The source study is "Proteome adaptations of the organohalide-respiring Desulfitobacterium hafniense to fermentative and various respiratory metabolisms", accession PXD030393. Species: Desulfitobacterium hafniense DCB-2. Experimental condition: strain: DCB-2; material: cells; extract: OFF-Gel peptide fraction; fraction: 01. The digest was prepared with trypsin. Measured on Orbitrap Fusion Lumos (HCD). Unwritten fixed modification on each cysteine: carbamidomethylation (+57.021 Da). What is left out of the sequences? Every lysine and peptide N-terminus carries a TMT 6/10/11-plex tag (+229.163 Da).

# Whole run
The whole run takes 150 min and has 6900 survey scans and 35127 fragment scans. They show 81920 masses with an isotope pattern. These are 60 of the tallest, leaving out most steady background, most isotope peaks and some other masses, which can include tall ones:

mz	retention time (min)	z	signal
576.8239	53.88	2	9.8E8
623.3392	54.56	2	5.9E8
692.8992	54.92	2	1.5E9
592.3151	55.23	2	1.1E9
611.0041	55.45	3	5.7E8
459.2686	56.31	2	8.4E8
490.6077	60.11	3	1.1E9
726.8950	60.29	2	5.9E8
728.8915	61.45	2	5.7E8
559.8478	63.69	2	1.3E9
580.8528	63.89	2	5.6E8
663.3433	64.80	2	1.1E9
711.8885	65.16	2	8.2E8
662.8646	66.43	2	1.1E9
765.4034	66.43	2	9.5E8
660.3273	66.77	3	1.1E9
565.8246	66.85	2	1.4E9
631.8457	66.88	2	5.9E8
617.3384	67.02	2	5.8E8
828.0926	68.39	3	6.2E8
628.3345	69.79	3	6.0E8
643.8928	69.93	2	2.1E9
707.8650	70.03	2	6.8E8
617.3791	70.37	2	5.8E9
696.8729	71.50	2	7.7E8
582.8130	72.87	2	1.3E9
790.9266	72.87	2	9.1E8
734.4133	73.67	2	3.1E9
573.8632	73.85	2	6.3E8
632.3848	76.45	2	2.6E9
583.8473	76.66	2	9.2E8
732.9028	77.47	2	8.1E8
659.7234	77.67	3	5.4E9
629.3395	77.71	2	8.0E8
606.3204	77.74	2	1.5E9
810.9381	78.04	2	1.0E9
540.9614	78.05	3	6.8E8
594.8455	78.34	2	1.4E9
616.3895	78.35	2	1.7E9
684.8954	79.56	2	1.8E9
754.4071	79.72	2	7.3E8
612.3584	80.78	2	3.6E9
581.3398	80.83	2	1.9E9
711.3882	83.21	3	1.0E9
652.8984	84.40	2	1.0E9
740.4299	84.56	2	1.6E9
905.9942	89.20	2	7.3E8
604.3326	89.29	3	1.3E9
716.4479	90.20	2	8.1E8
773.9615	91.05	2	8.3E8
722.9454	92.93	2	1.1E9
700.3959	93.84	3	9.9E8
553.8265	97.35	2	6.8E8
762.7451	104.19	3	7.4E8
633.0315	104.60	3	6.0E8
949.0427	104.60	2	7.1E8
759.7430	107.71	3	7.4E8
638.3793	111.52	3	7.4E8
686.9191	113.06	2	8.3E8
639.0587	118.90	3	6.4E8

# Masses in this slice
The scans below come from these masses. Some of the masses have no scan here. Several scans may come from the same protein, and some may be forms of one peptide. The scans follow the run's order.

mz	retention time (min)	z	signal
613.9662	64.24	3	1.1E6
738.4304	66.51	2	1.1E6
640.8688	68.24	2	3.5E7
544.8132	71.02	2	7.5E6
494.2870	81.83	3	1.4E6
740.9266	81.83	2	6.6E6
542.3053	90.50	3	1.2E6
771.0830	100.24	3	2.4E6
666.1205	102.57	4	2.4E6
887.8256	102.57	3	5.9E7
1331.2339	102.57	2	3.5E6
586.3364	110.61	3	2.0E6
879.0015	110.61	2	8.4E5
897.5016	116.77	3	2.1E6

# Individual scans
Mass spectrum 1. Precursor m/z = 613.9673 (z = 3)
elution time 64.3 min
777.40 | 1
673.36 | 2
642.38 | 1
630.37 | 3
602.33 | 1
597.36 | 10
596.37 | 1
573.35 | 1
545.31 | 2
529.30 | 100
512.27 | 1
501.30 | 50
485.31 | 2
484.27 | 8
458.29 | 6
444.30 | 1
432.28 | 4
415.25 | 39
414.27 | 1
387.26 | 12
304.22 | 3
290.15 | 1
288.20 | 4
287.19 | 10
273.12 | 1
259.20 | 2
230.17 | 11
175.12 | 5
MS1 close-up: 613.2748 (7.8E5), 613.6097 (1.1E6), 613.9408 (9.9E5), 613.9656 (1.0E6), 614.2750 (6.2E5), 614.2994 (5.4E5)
Peak identities:
175.12: y1+
288.20: y2+
602.33: y5+
673.36: y6+
444.30: b2+
573.35: b3+
630.37: b4+
777.40: b5+
230.17: tag ion
Likeliest peptide: TIEGM(ox)M(ox)NEAAQDLR
Match confidence: fairly high
Protein: Phosphoserine aminotransferase (serC, B8FWT2)

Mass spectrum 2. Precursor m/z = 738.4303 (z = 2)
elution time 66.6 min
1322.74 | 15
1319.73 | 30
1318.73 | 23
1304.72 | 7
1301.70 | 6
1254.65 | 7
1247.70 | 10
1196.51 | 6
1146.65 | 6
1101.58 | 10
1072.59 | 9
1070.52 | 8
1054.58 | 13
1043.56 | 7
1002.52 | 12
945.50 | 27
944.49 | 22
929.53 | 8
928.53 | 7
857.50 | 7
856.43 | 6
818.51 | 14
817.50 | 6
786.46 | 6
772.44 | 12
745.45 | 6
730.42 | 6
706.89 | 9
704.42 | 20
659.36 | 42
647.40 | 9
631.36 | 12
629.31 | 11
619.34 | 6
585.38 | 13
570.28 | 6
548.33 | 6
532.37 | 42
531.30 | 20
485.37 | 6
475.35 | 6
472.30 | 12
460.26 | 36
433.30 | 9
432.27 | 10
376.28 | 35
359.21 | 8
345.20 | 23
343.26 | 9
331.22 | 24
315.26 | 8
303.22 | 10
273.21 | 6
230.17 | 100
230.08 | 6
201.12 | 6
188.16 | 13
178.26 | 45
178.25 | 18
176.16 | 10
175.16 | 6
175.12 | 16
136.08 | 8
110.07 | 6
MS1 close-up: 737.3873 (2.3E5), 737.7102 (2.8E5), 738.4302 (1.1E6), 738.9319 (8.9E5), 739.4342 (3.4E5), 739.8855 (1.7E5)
Peak identities:
376.28: y1+
475.35: y2+
532.37: y3+
647.40: y4+
704.42: y5+
817.50: y6+
331.22: b1+
460.26: b2+
531.30: b3+
659.36: b4+
772.44: b5+
944.49: b7+
928.53: y7-NH3+
303.22: a1+
432.27: a2+
631.36: a4+
230.08: internal GDG
230.17: tag ion
929.53: y7-NH3+ isotope
Likeliest peptide: TEAQIGDGVK
Match confidence: high
Protein: Elongation factor P (efp, Q24UX6)

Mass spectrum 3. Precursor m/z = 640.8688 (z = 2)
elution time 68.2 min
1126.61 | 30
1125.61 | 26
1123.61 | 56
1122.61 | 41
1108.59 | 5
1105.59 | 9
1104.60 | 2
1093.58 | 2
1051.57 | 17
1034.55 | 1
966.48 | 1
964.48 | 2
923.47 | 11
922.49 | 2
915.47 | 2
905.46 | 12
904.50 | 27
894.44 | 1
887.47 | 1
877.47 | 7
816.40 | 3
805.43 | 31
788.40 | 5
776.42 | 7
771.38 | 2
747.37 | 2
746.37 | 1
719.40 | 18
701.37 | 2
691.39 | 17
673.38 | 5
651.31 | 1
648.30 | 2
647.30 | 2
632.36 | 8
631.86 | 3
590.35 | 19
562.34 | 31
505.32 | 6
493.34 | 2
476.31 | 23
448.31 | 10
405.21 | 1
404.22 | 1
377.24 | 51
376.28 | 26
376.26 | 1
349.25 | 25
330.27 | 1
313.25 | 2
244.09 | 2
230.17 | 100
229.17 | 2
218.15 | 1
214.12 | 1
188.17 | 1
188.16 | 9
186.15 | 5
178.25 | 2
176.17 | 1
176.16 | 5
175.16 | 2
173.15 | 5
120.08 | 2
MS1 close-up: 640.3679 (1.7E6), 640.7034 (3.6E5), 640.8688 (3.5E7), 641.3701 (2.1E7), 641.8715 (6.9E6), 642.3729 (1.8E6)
Peak identities:
376.28: y1+
505.32: y2+
562.34: y3+
691.39: y4+
805.43: y5+
904.50: y6+
377.24: b1+
476.31: b2+
590.35: b3+
719.40: b4+
776.42: b5+
905.46: b6+
673.38: y4-H2O+
788.40: y5-NH3+
887.47: y6-NH3+
349.25: a1+
448.31: a2+
877.47: a6+
631.86: precursor-H2O++
632.36: precursor-NH3++
214.12: internal VN
244.09: internal NE
120.08: imm F
230.17: tag ion
Likeliest peptide: FVNEGEK
Match confidence: high
Protein: Elongation factor P (efp, Q24UX6)

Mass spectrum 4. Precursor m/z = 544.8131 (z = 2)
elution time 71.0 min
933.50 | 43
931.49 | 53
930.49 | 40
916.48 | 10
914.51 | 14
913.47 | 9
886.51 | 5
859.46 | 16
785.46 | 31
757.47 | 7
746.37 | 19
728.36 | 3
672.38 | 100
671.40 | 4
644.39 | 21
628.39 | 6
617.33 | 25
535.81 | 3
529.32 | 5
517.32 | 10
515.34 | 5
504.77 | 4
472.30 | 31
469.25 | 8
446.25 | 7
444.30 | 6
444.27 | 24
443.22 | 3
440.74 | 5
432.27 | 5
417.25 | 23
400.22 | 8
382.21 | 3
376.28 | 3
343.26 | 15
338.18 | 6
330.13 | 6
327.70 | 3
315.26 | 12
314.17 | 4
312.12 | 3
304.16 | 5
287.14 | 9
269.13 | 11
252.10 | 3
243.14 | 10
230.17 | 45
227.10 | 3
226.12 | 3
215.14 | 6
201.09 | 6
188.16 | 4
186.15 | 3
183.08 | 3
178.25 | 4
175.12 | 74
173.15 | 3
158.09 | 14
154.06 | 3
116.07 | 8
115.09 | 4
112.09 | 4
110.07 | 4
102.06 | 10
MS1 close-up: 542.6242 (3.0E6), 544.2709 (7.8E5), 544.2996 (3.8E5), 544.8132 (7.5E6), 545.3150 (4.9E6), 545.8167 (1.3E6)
Peak identities:
175.12: y1+
304.16: y2+
417.25: y3+
617.33: y5+
746.37: y6+
343.26: b1+
472.30: b2+
672.38: b4+
785.46: b5+
914.51: b6+
158.09: y1-NH3+
287.14: y2-NH3+
400.22: y3-NH3+
728.36: y6-H2O+
315.26: a1+
444.30: a2+
515.34: a3+
644.39: a4+
757.47: a5+
886.51: a6+
535.81: precursor-H2O++
183.08: internal EA-H2O
201.09: internal EA
215.14: internal EL-CO
243.14: internal EL
312.12: internal EAE-H2O
314.17: internal AEL
330.13: internal EAE
443.22: internal EAEL
102.06: imm E
112.09: imm R-NH3
230.17: tag ion
Likeliest peptide: LEAELER
Match confidence: medium
Protein: Uncharacterized protein (Dhaf_0629, B8FV49), if the peptide is right

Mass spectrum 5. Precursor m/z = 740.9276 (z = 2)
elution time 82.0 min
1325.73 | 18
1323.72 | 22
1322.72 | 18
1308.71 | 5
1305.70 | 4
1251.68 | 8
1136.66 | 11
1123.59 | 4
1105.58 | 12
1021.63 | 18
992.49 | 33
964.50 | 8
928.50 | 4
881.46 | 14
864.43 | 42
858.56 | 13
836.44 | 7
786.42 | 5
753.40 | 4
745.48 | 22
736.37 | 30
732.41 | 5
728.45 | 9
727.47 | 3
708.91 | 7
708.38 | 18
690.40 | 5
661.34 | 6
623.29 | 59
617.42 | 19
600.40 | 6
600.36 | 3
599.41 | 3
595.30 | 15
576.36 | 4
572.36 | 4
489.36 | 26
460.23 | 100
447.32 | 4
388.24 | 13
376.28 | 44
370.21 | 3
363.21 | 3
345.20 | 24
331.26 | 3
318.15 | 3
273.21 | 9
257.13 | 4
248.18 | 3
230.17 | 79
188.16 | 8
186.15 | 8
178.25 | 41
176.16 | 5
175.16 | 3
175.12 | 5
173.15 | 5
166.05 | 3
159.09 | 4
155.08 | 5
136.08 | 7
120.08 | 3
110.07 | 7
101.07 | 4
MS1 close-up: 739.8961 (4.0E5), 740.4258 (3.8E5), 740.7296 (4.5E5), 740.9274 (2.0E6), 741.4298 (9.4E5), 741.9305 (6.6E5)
Peak identities:
376.28: y1+
489.36: y2+
617.42: y3+
745.48: y4+
858.56: y5+
1021.63: y6+
1136.66: y7+
345.20: b1+
460.23: b2+
623.29: b3+
736.37: b4+
864.43: b5+
992.49: b6+
1105.58: b7+
599.41: y3-H2O+
600.40: y3-NH3+
727.47: y4-H2O+
728.45: y4-NH3+
595.30: a3+
708.38: a4+
836.44: a5+
964.50: a6+
732.41: precursor-NH3++
257.13: internal QQ
370.21: internal IQQ
101.07: imm Q
136.08: imm Y
230.17: tag ion
Likeliest peptide: DDYIQQLK
Match confidence: high
Protein: Uncharacterized protein (Dhaf_0629, B8FV49)

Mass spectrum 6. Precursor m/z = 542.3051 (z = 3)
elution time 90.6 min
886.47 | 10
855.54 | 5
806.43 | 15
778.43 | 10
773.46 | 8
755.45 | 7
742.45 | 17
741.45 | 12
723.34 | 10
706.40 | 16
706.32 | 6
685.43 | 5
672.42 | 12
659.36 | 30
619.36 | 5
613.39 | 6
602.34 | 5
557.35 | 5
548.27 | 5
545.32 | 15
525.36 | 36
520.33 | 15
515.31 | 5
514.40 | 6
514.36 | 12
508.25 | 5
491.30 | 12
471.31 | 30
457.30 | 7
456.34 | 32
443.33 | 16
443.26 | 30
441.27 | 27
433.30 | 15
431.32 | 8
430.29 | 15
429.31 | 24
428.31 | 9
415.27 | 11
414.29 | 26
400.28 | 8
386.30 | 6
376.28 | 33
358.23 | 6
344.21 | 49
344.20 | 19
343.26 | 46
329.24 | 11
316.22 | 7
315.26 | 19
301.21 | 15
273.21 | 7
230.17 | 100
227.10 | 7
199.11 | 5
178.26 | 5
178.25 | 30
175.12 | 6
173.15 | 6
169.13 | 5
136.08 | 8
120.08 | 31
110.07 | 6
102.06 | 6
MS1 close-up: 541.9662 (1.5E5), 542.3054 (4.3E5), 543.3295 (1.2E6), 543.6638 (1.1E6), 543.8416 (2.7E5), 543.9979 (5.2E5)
Peak identities:
376.28: y1+
491.30: y2+
619.36: y3+
706.40: y4+
430.29: b2+
545.32: b3+
659.36: b4+
806.43: b5+
602.34: y3-NH3+
778.43: a5+
120.08: imm F
230.17: tag ion
Likeliest peptide: SIDNFLSQDK
Match confidence: high
Protein: Uncharacterized protein (Dhaf_0629, B8FV49)

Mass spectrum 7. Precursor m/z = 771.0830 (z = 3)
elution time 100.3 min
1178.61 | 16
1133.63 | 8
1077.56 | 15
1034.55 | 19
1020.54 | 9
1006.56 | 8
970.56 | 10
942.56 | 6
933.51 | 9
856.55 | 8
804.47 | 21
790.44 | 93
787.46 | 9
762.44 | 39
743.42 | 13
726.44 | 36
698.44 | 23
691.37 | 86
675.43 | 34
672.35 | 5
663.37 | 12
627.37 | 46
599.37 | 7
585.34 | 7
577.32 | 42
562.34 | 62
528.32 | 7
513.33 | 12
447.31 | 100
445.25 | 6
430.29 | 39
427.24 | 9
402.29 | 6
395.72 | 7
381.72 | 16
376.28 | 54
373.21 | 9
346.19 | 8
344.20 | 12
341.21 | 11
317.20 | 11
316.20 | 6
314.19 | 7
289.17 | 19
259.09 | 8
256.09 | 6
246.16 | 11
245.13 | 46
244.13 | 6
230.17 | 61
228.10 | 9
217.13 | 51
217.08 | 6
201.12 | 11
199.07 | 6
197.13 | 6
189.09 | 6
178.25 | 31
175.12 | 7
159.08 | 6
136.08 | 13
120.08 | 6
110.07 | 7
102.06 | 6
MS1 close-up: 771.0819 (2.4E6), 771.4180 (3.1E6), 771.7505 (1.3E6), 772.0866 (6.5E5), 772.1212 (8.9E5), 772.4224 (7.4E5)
Peak identities:
376.28: y1+
447.31: y2+
562.34: y3+
675.43: y4+
804.47: y5+
933.51: y6+
1020.54: y7+
1077.56: y8+
1178.61: y9+
317.20: b1+
430.29: b2+
577.32: b3+
691.37: b4+
790.44: b5+
1034.55: b7+
1133.63: b8+
513.33: b3-CH4SO+
627.37: b4-CH4SO+
726.44: b5-CH4SO+
970.56: b7-CH4SO+
402.29: a2+
663.37: a4+
762.44: a5+
1006.56: a7+
159.08: internal TG
189.09: internal SE-CO
197.13: internal VP
199.07: internal SE-H2O
201.12: internal VT
217.08: internal SE
217.13: internal PF-CO
245.13: internal PF
259.09: internal EE
344.20: internal VPF
445.25: internal PFVT
102.06: imm E
120.08: imm F
230.17: tag ion
Likeliest peptide: SLM(ox)NVPFVTGSEELDAK
Match confidence: high
Protein: Phosphoserine aminotransferase (serC, B8FWT2)

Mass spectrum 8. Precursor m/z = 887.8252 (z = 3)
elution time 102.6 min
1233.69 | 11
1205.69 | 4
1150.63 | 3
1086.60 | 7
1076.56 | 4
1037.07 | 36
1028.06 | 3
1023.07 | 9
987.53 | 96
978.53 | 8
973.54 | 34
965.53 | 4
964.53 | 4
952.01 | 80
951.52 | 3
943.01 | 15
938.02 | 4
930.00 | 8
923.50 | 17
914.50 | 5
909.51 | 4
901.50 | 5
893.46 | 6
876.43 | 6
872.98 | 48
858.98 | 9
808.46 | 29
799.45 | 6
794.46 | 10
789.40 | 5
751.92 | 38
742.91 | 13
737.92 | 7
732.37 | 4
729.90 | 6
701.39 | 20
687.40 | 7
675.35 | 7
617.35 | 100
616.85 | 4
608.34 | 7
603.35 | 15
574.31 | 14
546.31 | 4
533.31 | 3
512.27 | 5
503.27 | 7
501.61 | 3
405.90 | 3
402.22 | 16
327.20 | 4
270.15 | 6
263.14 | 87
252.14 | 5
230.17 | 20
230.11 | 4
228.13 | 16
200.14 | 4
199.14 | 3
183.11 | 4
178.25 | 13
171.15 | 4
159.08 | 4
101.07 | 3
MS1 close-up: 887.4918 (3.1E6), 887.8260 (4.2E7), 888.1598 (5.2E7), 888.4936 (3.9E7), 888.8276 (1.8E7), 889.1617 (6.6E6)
Peak identities:
263.14: y2+
402.22: b2+
503.27: b3+
574.31: b4+
675.35: b5+
732.37: b6+
789.40: b7+
876.43: b8+
1233.69: b9+
617.35: b9++
701.39: b11++
751.92: b12++
808.46: b13++
872.98: b14++
923.50: b15++
952.01: b16++
987.53: b17++
1037.07: b18++
1086.60: b19++
1150.63: b20++
608.34: b9-H2O++
742.91: b12-H2O++
799.45: b13-H2O++
914.50: b15-H2O++
943.01: b16-H2O++
978.53: b17-H2O++
1028.06: b18-H2O++
546.31: a4+
1205.69: a9+
159.08: internal TG
171.15: internal VV-CO
199.14: internal VV
200.14: internal VQ-CO
228.13: internal VQ
230.11: internal ATG
252.14: internal PAT-H2O
270.15: internal PAT
327.20: internal VVQ
512.27: internal PATLE
101.07: imm Q
230.17: tag ion
Likeliest peptide: GDTATGGSKPATLETGAVVQVPF
Match confidence: high
Protein: Elongation factor P (efp, Q24UX6)

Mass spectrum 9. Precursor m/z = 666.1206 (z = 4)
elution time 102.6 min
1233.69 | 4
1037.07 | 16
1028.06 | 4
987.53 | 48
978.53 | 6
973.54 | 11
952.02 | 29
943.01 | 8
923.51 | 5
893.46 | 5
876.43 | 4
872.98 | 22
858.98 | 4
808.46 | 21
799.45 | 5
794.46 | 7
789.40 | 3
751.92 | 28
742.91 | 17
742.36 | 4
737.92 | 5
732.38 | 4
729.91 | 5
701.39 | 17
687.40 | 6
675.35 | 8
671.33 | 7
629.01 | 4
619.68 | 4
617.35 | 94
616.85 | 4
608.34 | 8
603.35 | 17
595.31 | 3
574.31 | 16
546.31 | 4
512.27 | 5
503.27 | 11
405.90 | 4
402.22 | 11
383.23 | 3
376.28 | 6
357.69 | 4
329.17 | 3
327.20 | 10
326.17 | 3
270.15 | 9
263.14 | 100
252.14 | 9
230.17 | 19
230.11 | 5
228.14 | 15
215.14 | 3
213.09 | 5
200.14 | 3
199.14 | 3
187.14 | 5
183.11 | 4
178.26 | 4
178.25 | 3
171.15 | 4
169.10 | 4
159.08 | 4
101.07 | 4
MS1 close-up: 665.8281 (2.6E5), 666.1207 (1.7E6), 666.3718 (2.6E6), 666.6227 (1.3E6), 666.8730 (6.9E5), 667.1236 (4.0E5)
The same neutral mass as scan 8, in a different charge state and at about the same time. Shared peaks include scan 8's b12++, b13++, b14++, b15++, b16++, b17++, b18++ and y2+.
Peak identities:
263.14: y2+
402.22: b2+
503.27: b3+
574.31: b4+
675.35: b5+
732.38: b6+
789.40: b7+
876.43: b8+
1233.69: b9+
617.35: b9++
701.39: b11++
751.92: b12++
808.46: b13++
872.98: b14++
923.51: b15++
952.02: b16++
987.53: b17++
1037.07: b18++
608.34: b9-H2O++
742.91: b12-H2O++
799.45: b13-H2O++
943.01: b16-H2O++
978.53: b17-H2O++
1028.06: b18-H2O++
546.31: a4+
159.08: internal TG
169.10: internal PA
171.15: internal VV-CO
187.14: internal TL-CO
199.14: internal VV
200.14: internal VQ-CO
215.14: internal TL
228.14: internal VQ
230.11: internal ATG
252.14: internal PAT-H2O
270.15: internal PAT
327.20: internal VVQ
383.23: internal PATL
512.27: internal PATLE
101.07: imm Q
230.17: tag ion
Likeliest peptide: GDTATGGSKPATLETGAVVQVPF
Match confidence: high
Protein: Elongation factor P (efp, Q24UX6)

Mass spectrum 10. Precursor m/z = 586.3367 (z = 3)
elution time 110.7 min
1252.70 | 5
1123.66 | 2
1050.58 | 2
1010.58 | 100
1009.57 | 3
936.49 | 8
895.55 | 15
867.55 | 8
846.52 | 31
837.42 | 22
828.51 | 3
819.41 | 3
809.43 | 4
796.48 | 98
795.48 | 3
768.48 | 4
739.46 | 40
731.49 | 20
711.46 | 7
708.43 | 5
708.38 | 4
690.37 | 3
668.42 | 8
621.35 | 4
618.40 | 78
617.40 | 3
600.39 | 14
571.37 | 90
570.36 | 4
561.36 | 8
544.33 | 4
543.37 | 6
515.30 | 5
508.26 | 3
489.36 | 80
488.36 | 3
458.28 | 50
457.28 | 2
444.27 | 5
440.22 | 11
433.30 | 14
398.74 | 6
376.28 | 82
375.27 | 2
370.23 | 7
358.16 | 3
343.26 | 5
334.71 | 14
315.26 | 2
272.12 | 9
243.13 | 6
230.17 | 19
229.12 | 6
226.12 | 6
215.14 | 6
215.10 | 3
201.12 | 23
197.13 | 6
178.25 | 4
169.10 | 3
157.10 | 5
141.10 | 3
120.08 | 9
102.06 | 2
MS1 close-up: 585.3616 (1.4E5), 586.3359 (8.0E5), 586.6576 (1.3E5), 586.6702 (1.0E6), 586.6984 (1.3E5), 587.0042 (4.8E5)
Peak identities:
376.28: y1+
433.30: y2+
561.36: y3+
708.43: y4+
508.26: b2+
621.35: b3+
708.38: b4+
837.42: b5+
936.49: b6+
544.33: y3-NH3+
690.37: b4-H2O+
819.41: b5-H2O+
809.43: a5+
102.06: imm E
120.08: imm F
230.17: tag ion
Likeliest peptide: DYLSEVLFQGK
Match confidence: high
Protein: Uncharacterized protein (Dhaf_0629, B8FV49)

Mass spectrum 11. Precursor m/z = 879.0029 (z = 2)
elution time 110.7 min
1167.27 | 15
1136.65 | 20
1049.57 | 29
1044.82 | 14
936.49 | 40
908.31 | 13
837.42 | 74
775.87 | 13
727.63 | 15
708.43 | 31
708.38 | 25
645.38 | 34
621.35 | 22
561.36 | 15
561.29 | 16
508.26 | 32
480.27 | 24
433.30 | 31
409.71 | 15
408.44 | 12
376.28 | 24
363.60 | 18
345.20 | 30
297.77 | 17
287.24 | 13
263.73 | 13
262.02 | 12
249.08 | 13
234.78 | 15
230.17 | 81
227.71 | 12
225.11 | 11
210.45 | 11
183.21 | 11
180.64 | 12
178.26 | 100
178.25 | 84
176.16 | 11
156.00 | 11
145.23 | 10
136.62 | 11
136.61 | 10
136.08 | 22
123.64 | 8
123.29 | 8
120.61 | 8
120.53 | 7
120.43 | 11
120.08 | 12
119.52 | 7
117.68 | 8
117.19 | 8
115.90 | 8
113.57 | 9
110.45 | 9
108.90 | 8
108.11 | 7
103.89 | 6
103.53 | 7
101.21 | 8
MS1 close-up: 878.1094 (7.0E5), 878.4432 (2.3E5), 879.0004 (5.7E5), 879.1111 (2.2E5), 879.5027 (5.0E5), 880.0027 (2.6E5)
The same neutral mass as scan 10, in a different charge state and at about the same time. Shared peaks include scan 10's b3+, b4+, b5+, b6+, y1+, y2+, y3+ and y4+.
Peak identities:
376.28: y1+
433.30: y2+
561.36: y3+
708.43: y4+
1136.65: y8+
345.20: b1+
508.26: b2+
621.35: b3+
708.38: b4+
837.42: b5+
936.49: b6+
1049.57: b7+
480.27: a2+
120.08: imm F
136.08: imm Y
230.17: tag ion
Likeliest peptide: DYLSEVLFQGK
Match confidence: high
Protein: Uncharacterized protein (Dhaf_0629, B8FV49)

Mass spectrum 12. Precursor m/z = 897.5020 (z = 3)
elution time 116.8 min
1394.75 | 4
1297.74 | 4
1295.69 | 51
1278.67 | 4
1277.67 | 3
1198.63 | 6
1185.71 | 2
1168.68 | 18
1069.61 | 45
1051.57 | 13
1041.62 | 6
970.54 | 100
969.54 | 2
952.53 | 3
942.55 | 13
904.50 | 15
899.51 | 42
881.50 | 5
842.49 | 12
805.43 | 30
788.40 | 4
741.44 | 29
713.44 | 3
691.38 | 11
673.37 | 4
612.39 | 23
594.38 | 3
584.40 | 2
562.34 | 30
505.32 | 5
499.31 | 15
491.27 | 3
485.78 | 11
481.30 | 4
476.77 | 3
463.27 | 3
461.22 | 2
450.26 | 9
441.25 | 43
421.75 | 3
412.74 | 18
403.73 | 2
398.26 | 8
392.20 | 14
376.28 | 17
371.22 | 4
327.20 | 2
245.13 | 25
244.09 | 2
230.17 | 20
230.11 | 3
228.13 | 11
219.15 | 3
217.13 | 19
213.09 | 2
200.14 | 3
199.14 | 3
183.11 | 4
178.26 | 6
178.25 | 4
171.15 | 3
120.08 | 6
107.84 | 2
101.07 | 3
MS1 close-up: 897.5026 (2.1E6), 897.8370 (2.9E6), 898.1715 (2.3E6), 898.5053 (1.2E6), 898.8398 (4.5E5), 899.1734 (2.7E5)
Compared with scan 3, this peptide measures about 1409.76 Da heavier. Shared peaks include scan 3's y1+, y2+, y3+, y4+, y5+ and y6+.
Peak identities:
376.28: y1+
505.32: y2+
562.34: y3+
691.38: y4+
805.43: y5+
904.50: y6+
1051.57: y7+
1198.63: y8+
1295.69: y9+
1394.75: y10+
398.26: b2+
499.31: b3+
612.39: b4+
741.44: b5+
842.49: b6+
899.51: b7+
970.54: b8+
1069.61: b9+
1168.68: b10+
673.37: y4-H2O+
788.40: y5-NH3+
1277.67: y9-H2O+
1278.67: y9-NH3+
481.30: b3-H2O+
594.38: b4-H2O+
881.50: b7-H2O+
952.53: b8-H2O+
584.40: a4+
713.44: a5+
942.55: a8+
1041.62: a9+
171.15: internal VV-CO
199.14: internal VV
200.14: internal VQ-CO
217.13: internal PF-CO
228.13: internal VQ
230.11: internal TGA
244.09: internal NE
245.13: internal PF
327.20: internal VVQ
392.20: internal PFF
491.27: internal VPFF
101.07: imm Q
120.08: imm F
230.17: tag ion
Likeliest peptide: PATLETGAVVQVPFFVNEGEK
Match confidence: high
Protein: Elongation factor P (efp, Q24UX6)

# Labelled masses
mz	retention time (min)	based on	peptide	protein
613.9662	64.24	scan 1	TIEGM(ox)M(ox)NEAAQDLR	serC
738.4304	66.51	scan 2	TEAQIGDGVK	efp
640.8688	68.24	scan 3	FVNEGEK	efp
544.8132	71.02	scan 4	LEAELER (uncertain)	Uncharacterized protein (B8FV49), if the peptide is right
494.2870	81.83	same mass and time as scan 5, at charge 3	DDYIQQLK	Uncharacterized protein (B8FV49)
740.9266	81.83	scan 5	DDYIQQLK	Uncharacterized protein (B8FV49)
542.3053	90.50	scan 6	SIDNFLSQDK	Uncharacterized protein (B8FV49)
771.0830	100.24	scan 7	SLM(ox)NVPFVTGSEELDAK	serC
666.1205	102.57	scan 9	GDTATGGSKPATLETGAVVQVPF	efp
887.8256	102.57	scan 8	GDTATGGSKPATLETGAVVQVPF	efp
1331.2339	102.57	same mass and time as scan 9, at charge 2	GDTATGGSKPATLETGAVVQVPF	efp
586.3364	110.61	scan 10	DYLSEVLFQGK	Uncharacterized protein (B8FV49)
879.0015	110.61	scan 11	DYLSEVLFQGK	Uncharacterized protein (B8FV49)
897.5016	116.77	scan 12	PATLETGAVVQVPFFVNEGEK	efp

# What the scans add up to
- Scans 1 and 7: 2 peptides of Phosphoserine aminotransferase (serC, B8FWT2). These scans cover residues 45-58 and 294-310 of its 362 residues.
- Scans 2, 3, 8, 9 and 12: 4 peptides of Elongation factor P (efp, Q24UX6). These scans cover residues 94-103 and 142-171 of its 185 residues.
- Scans 5, 6, 10 and 11: 3 peptides of Uncharacterized protein (Dhaf_0629, B8FV49). These scans cover residues 222-229, 301-311 and 350-359 of its 528 residues. Scan 4 may belong here too.